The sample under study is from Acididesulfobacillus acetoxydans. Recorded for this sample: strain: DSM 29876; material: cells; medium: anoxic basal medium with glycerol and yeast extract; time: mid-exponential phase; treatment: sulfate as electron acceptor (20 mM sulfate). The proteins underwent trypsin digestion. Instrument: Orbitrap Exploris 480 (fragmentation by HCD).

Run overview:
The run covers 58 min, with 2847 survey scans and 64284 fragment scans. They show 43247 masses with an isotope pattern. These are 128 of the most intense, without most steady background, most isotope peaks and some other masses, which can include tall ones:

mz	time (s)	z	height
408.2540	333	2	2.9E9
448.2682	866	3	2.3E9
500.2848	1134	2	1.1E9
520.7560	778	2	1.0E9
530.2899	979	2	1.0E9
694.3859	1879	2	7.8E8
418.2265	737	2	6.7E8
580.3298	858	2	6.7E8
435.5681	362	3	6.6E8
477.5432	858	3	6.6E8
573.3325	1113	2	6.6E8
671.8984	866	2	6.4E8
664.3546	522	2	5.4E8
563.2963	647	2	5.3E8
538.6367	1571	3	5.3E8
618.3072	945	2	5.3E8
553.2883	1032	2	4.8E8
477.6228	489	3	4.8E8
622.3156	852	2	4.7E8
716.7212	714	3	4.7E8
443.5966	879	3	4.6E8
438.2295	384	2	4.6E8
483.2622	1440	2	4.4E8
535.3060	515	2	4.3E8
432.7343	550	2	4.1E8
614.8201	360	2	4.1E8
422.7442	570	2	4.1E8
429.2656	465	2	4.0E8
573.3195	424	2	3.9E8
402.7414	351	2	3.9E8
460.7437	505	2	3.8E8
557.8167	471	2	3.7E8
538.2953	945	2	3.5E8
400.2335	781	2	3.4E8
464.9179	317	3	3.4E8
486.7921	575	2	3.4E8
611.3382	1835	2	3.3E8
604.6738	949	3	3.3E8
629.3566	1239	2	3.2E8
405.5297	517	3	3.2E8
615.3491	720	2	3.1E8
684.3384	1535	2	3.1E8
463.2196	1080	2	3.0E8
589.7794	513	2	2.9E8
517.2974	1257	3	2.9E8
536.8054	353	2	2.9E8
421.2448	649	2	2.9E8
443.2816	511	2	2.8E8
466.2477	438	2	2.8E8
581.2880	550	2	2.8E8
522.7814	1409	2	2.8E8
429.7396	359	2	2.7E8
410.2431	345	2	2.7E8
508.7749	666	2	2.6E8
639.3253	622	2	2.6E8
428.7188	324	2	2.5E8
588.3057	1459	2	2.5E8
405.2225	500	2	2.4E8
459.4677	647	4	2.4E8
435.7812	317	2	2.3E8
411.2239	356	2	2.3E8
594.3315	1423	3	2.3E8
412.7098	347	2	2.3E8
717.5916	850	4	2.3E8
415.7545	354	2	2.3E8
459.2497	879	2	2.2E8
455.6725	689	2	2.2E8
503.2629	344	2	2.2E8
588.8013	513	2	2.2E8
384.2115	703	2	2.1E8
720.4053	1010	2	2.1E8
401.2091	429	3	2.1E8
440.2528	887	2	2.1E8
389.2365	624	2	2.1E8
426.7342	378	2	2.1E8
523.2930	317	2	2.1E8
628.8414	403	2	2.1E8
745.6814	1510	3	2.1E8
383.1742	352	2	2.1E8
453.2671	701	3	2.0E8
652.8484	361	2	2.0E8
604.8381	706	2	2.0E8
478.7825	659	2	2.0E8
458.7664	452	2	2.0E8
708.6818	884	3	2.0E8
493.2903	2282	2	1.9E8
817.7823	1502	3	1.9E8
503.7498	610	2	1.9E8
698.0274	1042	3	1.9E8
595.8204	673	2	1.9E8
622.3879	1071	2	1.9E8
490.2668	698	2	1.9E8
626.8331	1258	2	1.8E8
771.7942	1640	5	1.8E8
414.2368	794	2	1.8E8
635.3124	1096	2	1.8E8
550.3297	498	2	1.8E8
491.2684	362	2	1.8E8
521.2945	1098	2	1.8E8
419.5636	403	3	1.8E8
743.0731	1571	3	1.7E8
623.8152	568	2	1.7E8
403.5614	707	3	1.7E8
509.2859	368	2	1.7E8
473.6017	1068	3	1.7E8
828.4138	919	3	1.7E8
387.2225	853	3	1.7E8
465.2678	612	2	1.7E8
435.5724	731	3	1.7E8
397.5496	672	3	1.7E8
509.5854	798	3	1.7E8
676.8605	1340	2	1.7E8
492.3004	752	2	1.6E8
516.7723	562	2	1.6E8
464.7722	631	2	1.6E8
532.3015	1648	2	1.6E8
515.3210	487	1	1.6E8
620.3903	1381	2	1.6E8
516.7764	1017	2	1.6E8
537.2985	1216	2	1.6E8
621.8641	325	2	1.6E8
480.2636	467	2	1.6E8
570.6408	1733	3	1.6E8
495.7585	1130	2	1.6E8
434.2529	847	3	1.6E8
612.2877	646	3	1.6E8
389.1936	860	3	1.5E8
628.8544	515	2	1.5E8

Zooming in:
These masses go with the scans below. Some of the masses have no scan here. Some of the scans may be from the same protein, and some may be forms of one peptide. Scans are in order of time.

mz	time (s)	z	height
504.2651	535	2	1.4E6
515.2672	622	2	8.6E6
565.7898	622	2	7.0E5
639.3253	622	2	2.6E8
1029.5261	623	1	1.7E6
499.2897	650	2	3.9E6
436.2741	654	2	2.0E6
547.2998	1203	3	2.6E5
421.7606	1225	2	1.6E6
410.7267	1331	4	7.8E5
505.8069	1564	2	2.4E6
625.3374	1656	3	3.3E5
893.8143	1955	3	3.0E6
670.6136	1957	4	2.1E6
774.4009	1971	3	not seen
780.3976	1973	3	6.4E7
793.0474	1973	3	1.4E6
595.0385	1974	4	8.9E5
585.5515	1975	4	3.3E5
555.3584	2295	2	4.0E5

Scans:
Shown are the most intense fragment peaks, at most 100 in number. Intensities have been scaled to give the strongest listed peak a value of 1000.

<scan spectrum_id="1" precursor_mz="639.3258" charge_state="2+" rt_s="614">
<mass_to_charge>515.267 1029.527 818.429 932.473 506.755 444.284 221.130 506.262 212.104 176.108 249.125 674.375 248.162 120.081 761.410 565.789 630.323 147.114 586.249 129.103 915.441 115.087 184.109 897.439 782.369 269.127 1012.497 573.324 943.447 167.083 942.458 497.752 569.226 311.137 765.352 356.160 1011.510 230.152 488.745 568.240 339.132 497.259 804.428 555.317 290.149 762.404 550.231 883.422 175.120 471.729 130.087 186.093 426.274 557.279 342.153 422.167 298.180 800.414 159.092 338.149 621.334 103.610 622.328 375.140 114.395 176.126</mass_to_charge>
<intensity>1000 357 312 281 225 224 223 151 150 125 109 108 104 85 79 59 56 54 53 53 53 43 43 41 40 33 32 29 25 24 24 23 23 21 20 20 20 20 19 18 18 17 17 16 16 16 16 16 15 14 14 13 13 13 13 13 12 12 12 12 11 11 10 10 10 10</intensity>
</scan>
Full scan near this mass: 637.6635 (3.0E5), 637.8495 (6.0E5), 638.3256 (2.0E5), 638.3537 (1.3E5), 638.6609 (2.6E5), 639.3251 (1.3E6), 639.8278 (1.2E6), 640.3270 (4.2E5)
Assignment: FTPNGSTEPVTK
Probability correct: 0.99
From: Large ribosomal subunit protein uL22 (rplV, A0A8S0XAN2)
Explained peaks:
y1: 147.114
y2: 248.162
y4: 444.284
y5: 573.324
y6: 674.375
y7: 761.410
y8: 818.429
y9: 932.473
y10: 1029.527
y10 2+: 515.267
y11 2+: 565.789
b2: 249.125
y1-H2O: 129.103
y1-NH3: 130.087
y2-H2O: 230.152
y4-H2O: 426.274
y5-H2O: 555.317
y8-H2O: 800.414
y9-NH3: 915.441
y10-H2O: 1011.510
y10-NH3: 1012.497
y10-H2O 2+: 506.262
y10-NH3 2+: 506.755
y11-NH3 2+: 557.279
a2: 221.130
parent-H2O 2+: 630.323
internal PN-CO: 184.109
internal PN: 212.104
internal PNG: 269.127
internal PVT: 298.180
internal PNGS: 356.160
internal PNGSTE: 586.249
F immonium: 120.081

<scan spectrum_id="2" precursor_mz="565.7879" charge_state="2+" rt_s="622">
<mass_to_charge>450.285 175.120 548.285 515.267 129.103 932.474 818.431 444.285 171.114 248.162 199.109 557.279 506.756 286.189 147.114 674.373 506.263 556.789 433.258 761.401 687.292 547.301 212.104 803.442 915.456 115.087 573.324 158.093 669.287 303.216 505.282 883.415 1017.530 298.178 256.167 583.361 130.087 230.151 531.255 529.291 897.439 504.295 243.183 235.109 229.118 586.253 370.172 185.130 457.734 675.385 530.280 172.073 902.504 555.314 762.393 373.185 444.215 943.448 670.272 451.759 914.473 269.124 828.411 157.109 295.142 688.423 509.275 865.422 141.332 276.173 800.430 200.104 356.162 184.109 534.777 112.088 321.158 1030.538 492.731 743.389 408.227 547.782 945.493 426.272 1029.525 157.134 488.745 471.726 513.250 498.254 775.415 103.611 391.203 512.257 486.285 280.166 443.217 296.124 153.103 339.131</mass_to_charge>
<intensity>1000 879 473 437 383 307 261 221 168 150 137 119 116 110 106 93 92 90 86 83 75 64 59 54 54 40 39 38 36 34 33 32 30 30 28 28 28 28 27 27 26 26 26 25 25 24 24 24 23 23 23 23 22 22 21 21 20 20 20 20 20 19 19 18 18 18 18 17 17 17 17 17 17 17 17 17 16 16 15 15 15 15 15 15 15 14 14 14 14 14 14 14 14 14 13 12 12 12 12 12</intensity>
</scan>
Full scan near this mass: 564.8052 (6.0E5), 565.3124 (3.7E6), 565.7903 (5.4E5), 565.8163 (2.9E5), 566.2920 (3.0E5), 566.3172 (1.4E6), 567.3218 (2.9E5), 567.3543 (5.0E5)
Relative to scan 1, this peptide measures about 147.08 Da lighter. The two peak together, so the shorter may have broken off the longer in the ion source. Recurring here: scan 1's y4, y5, y6, y7, y8, y9, y10 and y10 2+.
Assignment: TPNGSTEPVTK
Probability correct: 0.99
From: Large ribosomal subunit protein uL22 (rplV, A0A8S0XAN2)
Explained peaks:
y1: 147.114
y2: 248.162
y4: 444.285
y5: 573.324
y6: 674.373
y7: 761.401
y8: 818.431
y9: 932.474
y10: 1029.525
y10 2+: 515.267
b2: 199.109
b4: 370.172
b7: 687.292
b9: 883.415
y1-H2O: 129.103
y1-NH3: 130.087
y2-H2O: 230.151
y4-H2O: 426.272
y5-H2O: 555.314
y7-H2O: 743.389
y8-H2O: 800.430
y9-H2O: 914.473
y9-NH3: 915.456
y9-H2O 2+: 457.734
y10-H2O 2+: 506.263
y10-NH3 2+: 506.756
b3-H2O: 295.142
b3-NH3: 296.124
b7-H2O: 669.287
b7-NH3: 670.272
b9-H2O: 865.422
a2: 171.114
parent-H2O 2+: 556.789
parent-NH3 2+: 557.279
internal NG: 172.073
internal PN-CO: 184.109
internal PN: 212.104
internal PNG: 269.124
internal PVT-H2O: 280.166
internal PVT: 298.178
internal PNGSTE: 586.253

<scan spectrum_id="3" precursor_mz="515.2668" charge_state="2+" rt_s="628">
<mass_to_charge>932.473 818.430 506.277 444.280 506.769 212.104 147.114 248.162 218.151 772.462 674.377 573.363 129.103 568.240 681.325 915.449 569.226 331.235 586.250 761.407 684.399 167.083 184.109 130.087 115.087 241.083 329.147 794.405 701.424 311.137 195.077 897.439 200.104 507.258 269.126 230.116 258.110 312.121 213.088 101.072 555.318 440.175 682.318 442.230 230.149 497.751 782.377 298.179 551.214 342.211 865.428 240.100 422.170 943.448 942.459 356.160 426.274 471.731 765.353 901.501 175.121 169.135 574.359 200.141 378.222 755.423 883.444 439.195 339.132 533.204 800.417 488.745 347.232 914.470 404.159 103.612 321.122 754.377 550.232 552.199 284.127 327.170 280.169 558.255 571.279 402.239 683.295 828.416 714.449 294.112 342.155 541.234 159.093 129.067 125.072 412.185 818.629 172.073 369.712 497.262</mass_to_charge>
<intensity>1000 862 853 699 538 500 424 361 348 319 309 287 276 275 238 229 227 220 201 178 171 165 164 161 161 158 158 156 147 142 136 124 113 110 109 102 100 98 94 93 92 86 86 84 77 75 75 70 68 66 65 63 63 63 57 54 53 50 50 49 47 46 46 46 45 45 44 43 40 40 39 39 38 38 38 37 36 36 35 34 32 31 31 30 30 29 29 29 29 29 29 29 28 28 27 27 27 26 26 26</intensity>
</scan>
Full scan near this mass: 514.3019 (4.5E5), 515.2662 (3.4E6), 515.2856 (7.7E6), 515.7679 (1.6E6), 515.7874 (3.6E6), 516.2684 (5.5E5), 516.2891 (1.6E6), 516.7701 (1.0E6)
Compared with scan 2, this peptide measures about 101.04 Da lighter. The two peak together, so the shorter may have broken off the longer in the ion source. The peaks in common include that scan's y1, y2, y4, y6, y7, y8 and y9. Moved by the same mass: scan 2's b4 to 269.126 (b3 here), b7 to 586.250 (b6 here), b9 to 782.377 (b8 here).
Assignment: PNGSTEPVTK
Probability correct: 0.99
From: Large ribosomal subunit protein uL22 (rplV, A0A8S0XAN2)
Explained peaks:
y1: 147.114
y2: 248.162
y3: 347.232
y4: 444.280
y6: 674.377
y7: 761.407
y8: 818.430
y9: 932.473
b2: 212.104
b3: 269.126
b4: 356.160
b6: 586.250
b8: 782.377
y1-H2O: 129.103
y1-NH3: 130.087
y2-H2O: 230.149
y4-H2O: 426.274
y5-H2O: 555.318
y8-H2O: 800.417
y9-H2O: 914.470
y9-NH3: 915.449
b2-NH3: 195.077
b4-NH3: 339.132
b5-H2O: 439.195
b5-NH3: 440.175
b6-H2O: 568.240
b6-NH3: 569.226
b8-NH3: 765.353
a2: 184.109
a6: 558.255
a8: 754.377
internal NG: 172.073
internal PVT-H2O: 280.169
internal PVT: 298.179

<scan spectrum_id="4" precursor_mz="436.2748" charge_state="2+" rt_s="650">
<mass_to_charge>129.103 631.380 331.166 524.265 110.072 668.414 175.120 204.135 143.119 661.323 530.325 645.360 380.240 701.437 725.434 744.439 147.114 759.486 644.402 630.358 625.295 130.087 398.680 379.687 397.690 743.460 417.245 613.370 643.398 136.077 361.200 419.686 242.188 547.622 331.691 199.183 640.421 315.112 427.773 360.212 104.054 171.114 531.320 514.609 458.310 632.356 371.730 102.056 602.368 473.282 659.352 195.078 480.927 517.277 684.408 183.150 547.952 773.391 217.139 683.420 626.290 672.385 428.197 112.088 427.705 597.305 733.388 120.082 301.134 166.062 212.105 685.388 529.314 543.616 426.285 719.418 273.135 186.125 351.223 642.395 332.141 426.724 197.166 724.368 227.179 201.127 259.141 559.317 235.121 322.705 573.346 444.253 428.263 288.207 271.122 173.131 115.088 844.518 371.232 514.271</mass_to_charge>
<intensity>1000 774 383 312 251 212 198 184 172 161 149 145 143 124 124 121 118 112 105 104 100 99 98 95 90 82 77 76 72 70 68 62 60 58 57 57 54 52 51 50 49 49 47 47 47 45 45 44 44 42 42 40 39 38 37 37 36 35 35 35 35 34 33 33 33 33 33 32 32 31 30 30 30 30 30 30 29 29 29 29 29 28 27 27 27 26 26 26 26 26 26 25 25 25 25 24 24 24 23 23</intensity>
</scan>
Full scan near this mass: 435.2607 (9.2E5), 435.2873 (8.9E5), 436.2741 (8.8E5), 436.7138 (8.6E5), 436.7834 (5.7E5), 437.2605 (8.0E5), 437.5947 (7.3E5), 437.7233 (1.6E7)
Assignment: GLVRLEGK
Probability correct: 0.60
Close rivals: something else (0.40)
From: Ribosome-binding ATPase YchF (ychF, A0A8S0WVQ8), if the peptide is right
Explained peaks:
y1: 147.114
y2: 204.135
y5: 602.368
y6: 701.437
y6 2+: 351.223
b2: 171.114
b4: 426.285
b6: 668.414
b7: 725.434
y1-H2O: 129.103
y1-NH3: 130.087
y2-H2O: 186.125
y6-H2O: 683.420
y6-NH3: 684.408
a2: 143.119
a3: 242.188
a6: 640.421
E immonium: 102.056
R-NH3 immonium: 112.088

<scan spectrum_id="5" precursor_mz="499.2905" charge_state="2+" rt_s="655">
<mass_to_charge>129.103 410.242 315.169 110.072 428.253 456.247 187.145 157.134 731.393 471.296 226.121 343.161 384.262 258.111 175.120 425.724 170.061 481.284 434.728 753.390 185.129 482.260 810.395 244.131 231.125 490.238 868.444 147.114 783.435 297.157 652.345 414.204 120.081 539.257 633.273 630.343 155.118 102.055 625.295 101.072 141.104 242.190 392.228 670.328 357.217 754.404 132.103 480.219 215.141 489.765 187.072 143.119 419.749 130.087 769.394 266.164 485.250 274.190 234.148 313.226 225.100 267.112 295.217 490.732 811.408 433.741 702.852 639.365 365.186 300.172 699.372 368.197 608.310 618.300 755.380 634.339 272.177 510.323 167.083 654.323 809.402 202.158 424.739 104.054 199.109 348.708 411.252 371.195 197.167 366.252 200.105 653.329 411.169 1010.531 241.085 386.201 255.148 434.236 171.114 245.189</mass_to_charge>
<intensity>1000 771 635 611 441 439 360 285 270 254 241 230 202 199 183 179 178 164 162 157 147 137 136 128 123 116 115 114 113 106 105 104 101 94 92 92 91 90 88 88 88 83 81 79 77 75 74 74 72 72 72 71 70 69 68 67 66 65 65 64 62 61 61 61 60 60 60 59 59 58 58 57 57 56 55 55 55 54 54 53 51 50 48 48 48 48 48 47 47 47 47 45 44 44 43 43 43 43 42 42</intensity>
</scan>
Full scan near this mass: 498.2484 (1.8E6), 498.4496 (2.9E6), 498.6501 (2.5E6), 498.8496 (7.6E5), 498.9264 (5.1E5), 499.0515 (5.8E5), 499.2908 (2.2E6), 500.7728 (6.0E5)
Assignment: TISHGEKII
Probability correct: 0.90
From: Probable chemoreceptor glutamine deamidase CheD (cheD, A0A8S0W598)
Explained peaks:
y1: 132.103
y2: 245.189
y6 2+: 348.708
y7: 783.435
y7 2+: 392.228
b2: 215.141
b6: 625.295
b7: 753.390
b8 2+: 433.741
b7-H2O 2+: 368.197
b8-H2O 2+: 424.739
a2: 187.145
E immonium: 102.055
H immonium: 110.072

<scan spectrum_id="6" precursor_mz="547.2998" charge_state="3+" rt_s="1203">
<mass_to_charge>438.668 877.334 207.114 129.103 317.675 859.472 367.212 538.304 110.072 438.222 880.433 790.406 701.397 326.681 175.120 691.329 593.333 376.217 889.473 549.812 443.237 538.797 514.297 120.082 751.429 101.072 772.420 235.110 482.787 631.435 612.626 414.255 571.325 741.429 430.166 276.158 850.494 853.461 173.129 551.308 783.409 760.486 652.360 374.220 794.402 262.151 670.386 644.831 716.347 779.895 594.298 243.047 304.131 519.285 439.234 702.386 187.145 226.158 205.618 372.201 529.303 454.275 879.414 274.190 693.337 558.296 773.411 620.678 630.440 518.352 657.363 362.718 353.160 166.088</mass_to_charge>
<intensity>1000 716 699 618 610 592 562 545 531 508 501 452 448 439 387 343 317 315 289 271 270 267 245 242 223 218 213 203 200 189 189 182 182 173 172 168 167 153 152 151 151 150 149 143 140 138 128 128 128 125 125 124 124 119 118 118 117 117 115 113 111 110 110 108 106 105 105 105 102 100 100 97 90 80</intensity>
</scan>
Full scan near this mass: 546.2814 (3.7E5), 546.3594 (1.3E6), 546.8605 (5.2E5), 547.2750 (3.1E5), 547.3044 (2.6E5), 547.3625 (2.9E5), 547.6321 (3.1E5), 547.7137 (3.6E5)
Assignment: RGSHITVVVGDKKED
Probability correct: 0.99
From: Large ribosomal subunit protein uL22 (rplV, A0A8S0XAN2)
Explained peaks:
y4: 519.285
y6: 691.329
y7: 790.406
y8: 889.473
b4: 438.222
b5: 551.308
b5 2+: 276.158
b6: 652.360
b6 2+: 326.681
b7: 751.429
b7 2+: 376.217
b8: 850.494
y11-NH3 2+: 593.333
b6-H2O 2+: 317.675
b7-H2O 2+: 367.212
internal SHIT: 439.234
H immonium: 110.072

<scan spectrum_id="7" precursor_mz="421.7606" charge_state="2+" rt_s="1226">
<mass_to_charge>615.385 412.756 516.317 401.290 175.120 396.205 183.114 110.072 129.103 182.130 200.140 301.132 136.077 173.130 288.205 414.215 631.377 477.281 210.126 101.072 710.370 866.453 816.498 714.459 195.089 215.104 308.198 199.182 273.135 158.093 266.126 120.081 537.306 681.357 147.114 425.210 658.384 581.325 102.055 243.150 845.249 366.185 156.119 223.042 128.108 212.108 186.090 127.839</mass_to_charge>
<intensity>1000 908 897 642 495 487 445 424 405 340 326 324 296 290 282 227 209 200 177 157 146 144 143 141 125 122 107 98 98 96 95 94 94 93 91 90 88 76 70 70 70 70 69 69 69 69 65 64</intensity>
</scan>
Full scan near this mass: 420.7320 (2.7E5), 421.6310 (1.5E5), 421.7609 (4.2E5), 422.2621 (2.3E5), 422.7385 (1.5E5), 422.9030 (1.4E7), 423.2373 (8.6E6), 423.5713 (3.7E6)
Assignment: QVVDLIR
Probability correct: 0.99
From: Large ribosomal subunit protein uL22 (rplV, A0A8S0XAN2)
Explained peaks:
y1: 175.120
y2: 288.205
y3: 401.290
y4: 516.317
y5: 615.385
y5 2+: 308.198
y6: 714.459
y1-NH3: 158.093
b2-H2O: 210.126
b4-NH3: 425.210
b5-H2O: 537.306
a1: 101.072
a2: 200.140
parent-H2O 2+: 412.756
internal VD: 215.104

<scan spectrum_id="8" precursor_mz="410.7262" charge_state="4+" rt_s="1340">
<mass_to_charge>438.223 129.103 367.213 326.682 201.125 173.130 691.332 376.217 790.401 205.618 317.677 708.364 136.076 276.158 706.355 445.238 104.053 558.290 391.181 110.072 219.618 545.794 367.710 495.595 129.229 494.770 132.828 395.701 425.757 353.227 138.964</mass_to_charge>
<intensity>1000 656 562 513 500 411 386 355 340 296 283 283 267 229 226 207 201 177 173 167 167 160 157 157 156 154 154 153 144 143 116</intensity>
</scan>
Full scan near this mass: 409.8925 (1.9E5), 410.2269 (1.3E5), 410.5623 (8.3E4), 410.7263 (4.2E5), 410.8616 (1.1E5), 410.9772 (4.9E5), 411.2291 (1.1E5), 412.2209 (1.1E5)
The same neutral mass as scan 6, at another charge, but 2 min later. Shared peaks include that scan's b4, b5 2+, b6 2+, b7 2+, y6 and y7.
Assignment: RGSHITVVVGDKKED
Probability correct: 0.99
From: Large ribosomal subunit protein uL22 (rplV, A0A8S0XAN2)
Explained peaks:
y3: 391.181
y6: 691.332
y7: 790.401
y7 2+: 395.701
y8 2+: 445.238
y9 2+: 494.770
b4: 438.223
b4 2+: 219.618
b5 2+: 276.158
b6 2+: 326.682
b7 2+: 376.217
b8 2+: 425.757
b6-H2O 2+: 317.677
b7-H2O 2+: 367.213
internal TV-CO: 173.130
internal TV: 201.125
H immonium: 110.072

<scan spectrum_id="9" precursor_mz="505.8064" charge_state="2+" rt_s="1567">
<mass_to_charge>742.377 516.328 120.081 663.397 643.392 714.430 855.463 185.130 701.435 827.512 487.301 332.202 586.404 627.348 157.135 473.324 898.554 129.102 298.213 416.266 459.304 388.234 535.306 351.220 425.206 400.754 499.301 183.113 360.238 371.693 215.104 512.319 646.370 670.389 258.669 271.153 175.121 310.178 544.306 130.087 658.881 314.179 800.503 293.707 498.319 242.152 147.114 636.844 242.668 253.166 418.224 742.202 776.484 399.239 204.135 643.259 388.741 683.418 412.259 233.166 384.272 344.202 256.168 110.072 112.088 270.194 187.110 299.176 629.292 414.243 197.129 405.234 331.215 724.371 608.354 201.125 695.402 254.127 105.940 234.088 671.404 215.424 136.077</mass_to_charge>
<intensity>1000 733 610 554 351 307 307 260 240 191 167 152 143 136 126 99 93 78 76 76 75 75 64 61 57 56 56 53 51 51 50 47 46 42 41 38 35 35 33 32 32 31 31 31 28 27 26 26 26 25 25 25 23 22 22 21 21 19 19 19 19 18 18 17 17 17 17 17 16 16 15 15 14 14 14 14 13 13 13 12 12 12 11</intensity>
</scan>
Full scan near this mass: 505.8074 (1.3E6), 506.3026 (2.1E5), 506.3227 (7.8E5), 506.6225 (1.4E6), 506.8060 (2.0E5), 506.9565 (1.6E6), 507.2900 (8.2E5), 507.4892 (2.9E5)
Assignment: [-17.0265]-QVVDLIRGK
Probability correct: 0.90
From: Large ribosomal subunit protein uL22 (rplV, A0A8S0XAN2)
Explained peaks:
y1: 147.114
y2: 204.135
y3: 360.238
y4: 473.324
y5: 586.404
y5 2+: 293.707
y6: 701.435
y6 2+: 351.220
y7: 800.503
y7 2+: 400.754
b3: 310.178
b4: 425.206
y1-H2O: 129.102
y1-NH3: 130.087
y2-NH3: 187.110
y6-H2O: 683.418
a2: 183.113
R-NH3 immonium: 112.088
Probable co-eluting peptide: LREIDDLFGGRVK (3+, m/z 506.62): b2 270.194, b3 399.239, y4 459.304, b4 512.319, y5 516.328, b5 627.348, y6 663.397, b6 742.377, y7 776.484, b7 855.463

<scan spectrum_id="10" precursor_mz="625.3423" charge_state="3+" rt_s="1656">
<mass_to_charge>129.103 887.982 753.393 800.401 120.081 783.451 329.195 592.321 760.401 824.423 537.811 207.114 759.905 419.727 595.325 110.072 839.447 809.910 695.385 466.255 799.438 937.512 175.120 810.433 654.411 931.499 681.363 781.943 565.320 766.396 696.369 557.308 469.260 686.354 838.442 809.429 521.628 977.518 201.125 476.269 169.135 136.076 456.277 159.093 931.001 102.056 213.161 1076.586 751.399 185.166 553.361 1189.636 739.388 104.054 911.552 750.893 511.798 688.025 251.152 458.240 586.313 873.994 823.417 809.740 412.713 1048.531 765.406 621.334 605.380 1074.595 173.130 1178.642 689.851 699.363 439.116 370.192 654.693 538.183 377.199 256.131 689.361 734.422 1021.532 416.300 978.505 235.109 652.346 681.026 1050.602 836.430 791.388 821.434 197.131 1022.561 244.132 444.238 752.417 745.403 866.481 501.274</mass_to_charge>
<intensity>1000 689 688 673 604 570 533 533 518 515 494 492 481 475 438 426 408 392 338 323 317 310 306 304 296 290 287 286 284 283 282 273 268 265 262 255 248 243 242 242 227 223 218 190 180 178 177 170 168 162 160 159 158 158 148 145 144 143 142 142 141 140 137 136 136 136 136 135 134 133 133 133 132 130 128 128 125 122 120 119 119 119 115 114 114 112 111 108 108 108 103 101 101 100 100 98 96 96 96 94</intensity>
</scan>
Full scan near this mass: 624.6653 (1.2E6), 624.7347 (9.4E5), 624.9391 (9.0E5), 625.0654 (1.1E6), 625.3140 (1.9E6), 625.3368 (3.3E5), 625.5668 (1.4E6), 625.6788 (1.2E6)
Assignment: VPDERLQVLAGMVHPGR
Probability correct: 0.99
From: Ribosome-binding ATPase YchF (ychF, A0A8S0WVQ8)
Explained peaks:
y1: 175.120
y3: 329.195
y4: 466.255
y5: 565.320
y6: 696.369
y7: 753.393
y7 2+: 377.199
y8: 824.423
y8 2+: 412.713
y14 2+: 781.943
y14 3+: 521.628
y15 2+: 839.447
y16 2+: 887.982
y16 3+: 592.321
b2: 197.131
b7: 838.442
b7 2+: 419.727
b8: 937.512
b8 2+: 469.260
b9: 1050.602
b11: 1178.642
b7-NH3: 821.434
a2: 169.135
E immonium: 102.056
M immonium: 104.054
H immonium: 110.072

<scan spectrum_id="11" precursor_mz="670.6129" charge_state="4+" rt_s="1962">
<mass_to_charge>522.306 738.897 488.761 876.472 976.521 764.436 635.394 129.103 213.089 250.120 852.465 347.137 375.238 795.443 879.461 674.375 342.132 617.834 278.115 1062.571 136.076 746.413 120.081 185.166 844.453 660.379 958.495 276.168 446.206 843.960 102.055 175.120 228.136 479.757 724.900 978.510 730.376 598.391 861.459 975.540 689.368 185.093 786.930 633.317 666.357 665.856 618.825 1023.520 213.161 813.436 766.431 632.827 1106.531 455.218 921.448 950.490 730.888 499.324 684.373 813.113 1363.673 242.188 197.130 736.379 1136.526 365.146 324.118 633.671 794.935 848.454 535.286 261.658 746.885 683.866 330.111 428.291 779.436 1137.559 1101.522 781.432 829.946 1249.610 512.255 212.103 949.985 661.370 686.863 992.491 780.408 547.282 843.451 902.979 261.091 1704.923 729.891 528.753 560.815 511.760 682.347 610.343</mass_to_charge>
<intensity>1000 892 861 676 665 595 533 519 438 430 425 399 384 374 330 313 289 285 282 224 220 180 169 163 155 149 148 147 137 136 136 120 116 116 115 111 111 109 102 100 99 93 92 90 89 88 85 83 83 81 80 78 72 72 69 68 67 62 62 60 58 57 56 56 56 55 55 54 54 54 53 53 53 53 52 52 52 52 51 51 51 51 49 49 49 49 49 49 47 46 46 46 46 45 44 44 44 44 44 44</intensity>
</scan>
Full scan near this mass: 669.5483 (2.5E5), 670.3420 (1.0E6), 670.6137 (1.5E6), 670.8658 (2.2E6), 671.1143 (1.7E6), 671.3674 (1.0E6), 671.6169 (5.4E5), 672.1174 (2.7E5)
Assignment: VLKSAVANAEHNLELNPDELFVTR
Probability correct: 0.99
From: Large ribosomal subunit protein uL22 (rplV, A0A8S0XAN2)
Explained peaks:
y1: 175.120
y2: 276.168
y3: 375.238
y4: 522.306
y4 2+: 261.658
y5: 635.394
y6: 764.436
y7: 879.461
y8: 976.521
y8 2+: 488.761
y13 2+: 780.408
b2: 213.161
b4: 428.291
b5: 499.324
b6: 598.391
b11 2+: 560.815
b12 2+: 617.834
b13 2+: 674.375
b14 2+: 738.897
b15 2+: 795.443
b16 2+: 852.465
b18 2+: 958.495
b19 3+: 682.347
y6-H2O: 746.413
y7-H2O: 861.459
y8-H2O 2+: 479.757
b13-NH3 2+: 665.856
b14-H2O 2+: 729.891
b14-NH3 2+: 730.376
b15-NH3 2+: 786.930
b16-H2O 2+: 843.451
b16-NH3 2+: 843.960
b18-NH3 2+: 949.985
a2: 185.166
parent-NH3 4+: 666.357
internal PD-CO: 185.093
internal NP: 212.103
internal PD: 213.089
internal NL: 228.136
internal LK: 242.188
internal PDE-H2O: 324.118
internal PDE: 342.132
internal PDEL: 455.218
E immonium: 102.055
F immonium: 120.081
b18-NH3 2+ isotope: 950.490
Probable co-eluting peptide: NYSVPMIGSMIK (2+, m/z 670.35): b2 278.115, b3 365.146, y8 876.472, y9 975.540, y10 1062.571

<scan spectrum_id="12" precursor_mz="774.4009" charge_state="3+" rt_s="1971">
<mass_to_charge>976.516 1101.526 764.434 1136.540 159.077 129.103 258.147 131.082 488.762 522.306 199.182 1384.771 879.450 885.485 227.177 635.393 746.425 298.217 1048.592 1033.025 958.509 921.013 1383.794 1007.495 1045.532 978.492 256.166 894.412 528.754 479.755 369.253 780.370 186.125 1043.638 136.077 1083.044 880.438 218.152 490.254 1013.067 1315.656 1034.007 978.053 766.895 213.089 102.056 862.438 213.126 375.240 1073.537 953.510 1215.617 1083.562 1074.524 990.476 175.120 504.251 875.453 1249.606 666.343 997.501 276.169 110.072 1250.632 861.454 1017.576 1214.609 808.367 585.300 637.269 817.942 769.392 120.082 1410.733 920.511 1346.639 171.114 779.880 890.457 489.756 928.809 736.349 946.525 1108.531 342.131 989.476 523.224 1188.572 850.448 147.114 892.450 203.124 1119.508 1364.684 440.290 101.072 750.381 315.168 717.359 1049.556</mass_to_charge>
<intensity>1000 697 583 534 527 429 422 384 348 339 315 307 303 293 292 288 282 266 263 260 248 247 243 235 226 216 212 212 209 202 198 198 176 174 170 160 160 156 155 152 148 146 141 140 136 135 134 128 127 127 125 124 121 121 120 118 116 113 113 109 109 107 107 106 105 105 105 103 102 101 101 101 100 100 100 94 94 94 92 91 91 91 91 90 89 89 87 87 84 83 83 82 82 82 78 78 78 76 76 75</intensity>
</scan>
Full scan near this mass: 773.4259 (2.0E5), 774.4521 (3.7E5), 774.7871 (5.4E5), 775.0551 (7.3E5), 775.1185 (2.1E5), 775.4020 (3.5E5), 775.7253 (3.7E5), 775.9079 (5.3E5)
Assignment: no reliable match

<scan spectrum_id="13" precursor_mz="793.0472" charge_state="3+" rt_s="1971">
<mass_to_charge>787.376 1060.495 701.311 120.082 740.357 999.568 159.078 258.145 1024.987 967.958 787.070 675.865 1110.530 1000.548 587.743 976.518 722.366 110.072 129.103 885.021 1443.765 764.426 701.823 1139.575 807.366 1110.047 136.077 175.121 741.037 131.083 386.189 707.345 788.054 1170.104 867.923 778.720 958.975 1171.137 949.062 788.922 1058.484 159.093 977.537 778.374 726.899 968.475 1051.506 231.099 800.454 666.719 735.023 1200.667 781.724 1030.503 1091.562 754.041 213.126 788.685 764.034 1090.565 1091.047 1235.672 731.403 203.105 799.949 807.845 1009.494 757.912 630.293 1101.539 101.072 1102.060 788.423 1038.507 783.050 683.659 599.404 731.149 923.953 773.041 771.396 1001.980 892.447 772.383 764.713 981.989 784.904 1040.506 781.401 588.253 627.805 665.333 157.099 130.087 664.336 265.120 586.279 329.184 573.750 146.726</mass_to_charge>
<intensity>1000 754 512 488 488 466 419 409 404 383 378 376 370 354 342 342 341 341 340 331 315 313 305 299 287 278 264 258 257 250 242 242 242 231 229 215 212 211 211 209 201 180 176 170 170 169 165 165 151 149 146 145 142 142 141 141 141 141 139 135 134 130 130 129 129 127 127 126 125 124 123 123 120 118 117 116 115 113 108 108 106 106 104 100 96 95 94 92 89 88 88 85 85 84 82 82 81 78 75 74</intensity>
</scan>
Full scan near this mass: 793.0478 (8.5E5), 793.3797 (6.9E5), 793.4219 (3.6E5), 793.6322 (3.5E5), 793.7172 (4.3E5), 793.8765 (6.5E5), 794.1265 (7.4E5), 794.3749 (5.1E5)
Relative to scan 11, the neutral mass is about 302.30 Da lighter. The peaks in common include scan 11's y1, y6 and y8. Moved by the same mass, divided by the ion's charge: scan 11's b14 2+ to 587.743 (b11 2+ here), b16 2+ to 701.311 (b13 2+ here).
Assignment: SAVANAEHNLELNPDELFVTR plus a potassium ion in place of a proton (+37.956 Da), site not determined
Probability correct: 0.90
From: Large ribosomal subunit protein uL22 (rplV, A0A8S0XAN2)
Explained peaks:
y1: 175.121
y6: 764.426
y8: 976.518
y9: 1090.565
y14 2+: 867.923
y16 2+: 967.958
y17 2+: 1024.987
y18 2+: 1060.495
y19 2+: 1110.047
y19 3+: 740.357
b2: 159.078
b3: 258.145
b4: 329.184
b11 2+: 587.743
b13 2+: 701.311
b15 2+: 807.366
y16-H2O 2+: 958.975
y18-H2O 2+: 1051.506
y19-NH3 2+: 1101.539
a2: 131.083
parent-NH3 3+: 787.376
H immonium: 110.072
F immonium: 120.082
y9 isotope: 1091.562

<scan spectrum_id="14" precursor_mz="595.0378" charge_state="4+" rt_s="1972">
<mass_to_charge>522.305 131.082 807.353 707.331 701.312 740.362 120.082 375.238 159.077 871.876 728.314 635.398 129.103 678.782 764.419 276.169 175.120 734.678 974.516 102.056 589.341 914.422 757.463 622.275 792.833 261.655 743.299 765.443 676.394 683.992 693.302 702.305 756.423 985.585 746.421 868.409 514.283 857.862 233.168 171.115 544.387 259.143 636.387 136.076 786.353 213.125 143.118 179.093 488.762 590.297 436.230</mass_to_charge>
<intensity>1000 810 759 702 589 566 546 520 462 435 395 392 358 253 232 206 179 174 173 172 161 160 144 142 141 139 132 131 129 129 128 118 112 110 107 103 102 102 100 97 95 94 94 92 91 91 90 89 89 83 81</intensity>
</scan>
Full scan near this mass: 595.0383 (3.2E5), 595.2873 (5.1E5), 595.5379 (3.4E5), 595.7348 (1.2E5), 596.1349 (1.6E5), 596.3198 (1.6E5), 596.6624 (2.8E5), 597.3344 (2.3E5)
Assignment: SAVANAEHNLELNPDELFVTR with a calcium ion in place of two protons (+37.947 Da) (unlocalised)
Probability correct: 0.40
Close rivals: something else (0.60)
From: Large ribosomal subunit protein uL22 (rplV, A0A8S0XAN2), if the peptide is right
Explained peaks:
y1: 175.120
y2: 276.169
y3: 375.238
y4: 522.305
y4 2+: 261.655
y5: 635.398
y8 2+: 488.762
y18 3+: 707.331
y19 3+: 740.362
b2: 159.077
b13 2+: 701.312
b15 2+: 807.353
b16 2+: 871.876
y2-NH3: 259.143
y6-H2O: 746.421
a2: 131.082
internal AV-CO: 143.118
internal AV: 171.115
E immonium: 102.056
F immonium: 120.082

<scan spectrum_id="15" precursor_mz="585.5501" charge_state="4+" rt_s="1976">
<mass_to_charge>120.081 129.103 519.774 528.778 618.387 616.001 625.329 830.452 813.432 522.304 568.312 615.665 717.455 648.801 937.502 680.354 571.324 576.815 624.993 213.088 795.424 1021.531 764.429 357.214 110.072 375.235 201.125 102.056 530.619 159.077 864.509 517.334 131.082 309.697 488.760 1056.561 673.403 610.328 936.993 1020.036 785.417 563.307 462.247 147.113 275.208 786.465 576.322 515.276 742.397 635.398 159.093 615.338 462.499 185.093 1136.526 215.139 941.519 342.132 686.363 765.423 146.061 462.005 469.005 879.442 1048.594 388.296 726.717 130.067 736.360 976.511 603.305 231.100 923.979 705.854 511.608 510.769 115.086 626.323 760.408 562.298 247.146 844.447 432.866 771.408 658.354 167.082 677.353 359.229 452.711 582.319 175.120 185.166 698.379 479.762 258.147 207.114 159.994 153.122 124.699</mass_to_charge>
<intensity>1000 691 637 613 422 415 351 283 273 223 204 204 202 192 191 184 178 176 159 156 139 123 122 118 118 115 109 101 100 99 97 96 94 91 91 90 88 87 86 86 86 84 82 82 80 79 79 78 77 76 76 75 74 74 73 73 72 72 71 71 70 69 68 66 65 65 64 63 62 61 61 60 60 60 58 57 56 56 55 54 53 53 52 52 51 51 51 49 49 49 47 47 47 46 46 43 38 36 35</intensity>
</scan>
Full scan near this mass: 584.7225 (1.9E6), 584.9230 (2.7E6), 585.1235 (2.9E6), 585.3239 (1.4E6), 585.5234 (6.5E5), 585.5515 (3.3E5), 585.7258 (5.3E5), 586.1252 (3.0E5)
Compared with scan 13, the neutral mass is about 37.95 Da lighter. The peaks in common include scan 13's b2, b3, y1, y6 and y8.
Assignment: SAVANAEHNLELNPDELFVTR
Probability correct: 0.99
From: Large ribosomal subunit protein uL22 (rplV, A0A8S0XAN2)
Explained peaks:
y1: 175.120
y3: 375.235
y4: 522.304
y5: 635.398
y6: 764.429
y7: 879.442
y8: 976.511
y8 2+: 488.760
b2: 159.077
b3: 258.147
b11: 1136.526
y8-H2O 2+: 479.762
y13-H2O 2+: 771.408
a2: 131.082
E immonium: 102.056
H immonium: 110.072
F immonium: 120.081

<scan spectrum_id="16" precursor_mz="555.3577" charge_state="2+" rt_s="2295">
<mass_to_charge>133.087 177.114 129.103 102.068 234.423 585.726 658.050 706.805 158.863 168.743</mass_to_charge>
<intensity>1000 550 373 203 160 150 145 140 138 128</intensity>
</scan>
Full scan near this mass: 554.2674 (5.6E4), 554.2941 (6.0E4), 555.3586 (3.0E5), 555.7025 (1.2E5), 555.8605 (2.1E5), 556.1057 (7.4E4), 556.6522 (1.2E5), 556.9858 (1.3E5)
Assignment: KVPEALAILR
Probability correct: 0.60
Close rivals: something else (0.40)
From: Large ribosomal subunit protein uL22 (rplV, A0A8S0XAN2), if the peptide is right
Explained peaks: no assignments

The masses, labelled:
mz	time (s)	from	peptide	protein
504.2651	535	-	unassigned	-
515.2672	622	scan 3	PNGSTEPVTK	rplV
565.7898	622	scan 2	TPNGSTEPVTK	rplV
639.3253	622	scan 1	FTPNGSTEPVTK	rplV
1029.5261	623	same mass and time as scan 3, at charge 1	PNGSTEPVTK	rplV
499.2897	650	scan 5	TISHGEKII	cheD
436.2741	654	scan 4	GLVRLEGK (uncertain)	ychF, if the peptide is right
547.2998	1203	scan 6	RGSHITVVVGDKKED	rplV
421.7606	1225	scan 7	QVVDLIR	rplV
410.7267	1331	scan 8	RGSHITVVVGDKKED	rplV
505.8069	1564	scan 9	[-17.0265]-QVVDLIRGK	rplV
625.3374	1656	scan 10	VPDERLQVLAGMVHPGR	ychF
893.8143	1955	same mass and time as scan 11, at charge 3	VLKSAVANAEHNLELNPDELFVTR	rplV
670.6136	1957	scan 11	VLKSAVANAEHNLELNPDELFVTR	rplV
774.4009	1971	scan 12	unassigned	-
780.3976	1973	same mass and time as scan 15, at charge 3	SAVANAEHNLELNPDELFVTR	rplV
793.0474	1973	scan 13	SAVANAEHNLELNPDELFVTR with a potassium ion in place of a proton (+37.956 Da) (unlocalised)	rplV
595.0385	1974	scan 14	SAVANAEHNLELNPDELFVTR and a calcium ion in place of two protons (+37.947 Da), position not fixed by the fragments (only a guess)	rplV, if the peptide is right
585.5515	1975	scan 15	SAVANAEHNLELNPDELFVTR	rplV
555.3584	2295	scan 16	KVPEALAILR (uncertain)	rplV, if the peptide is right

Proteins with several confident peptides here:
- Scans 1, 2, 3, 6, 7, 8, 9, 11, 13 and 15: 8 peptides of Large ribosomal subunit protein uL22 (rplV, A0A8S0XAN2). These scans cover residues 19-27, 38-73 and 99-113 of its 113 residues. Scans 14 and 16 may belong here too.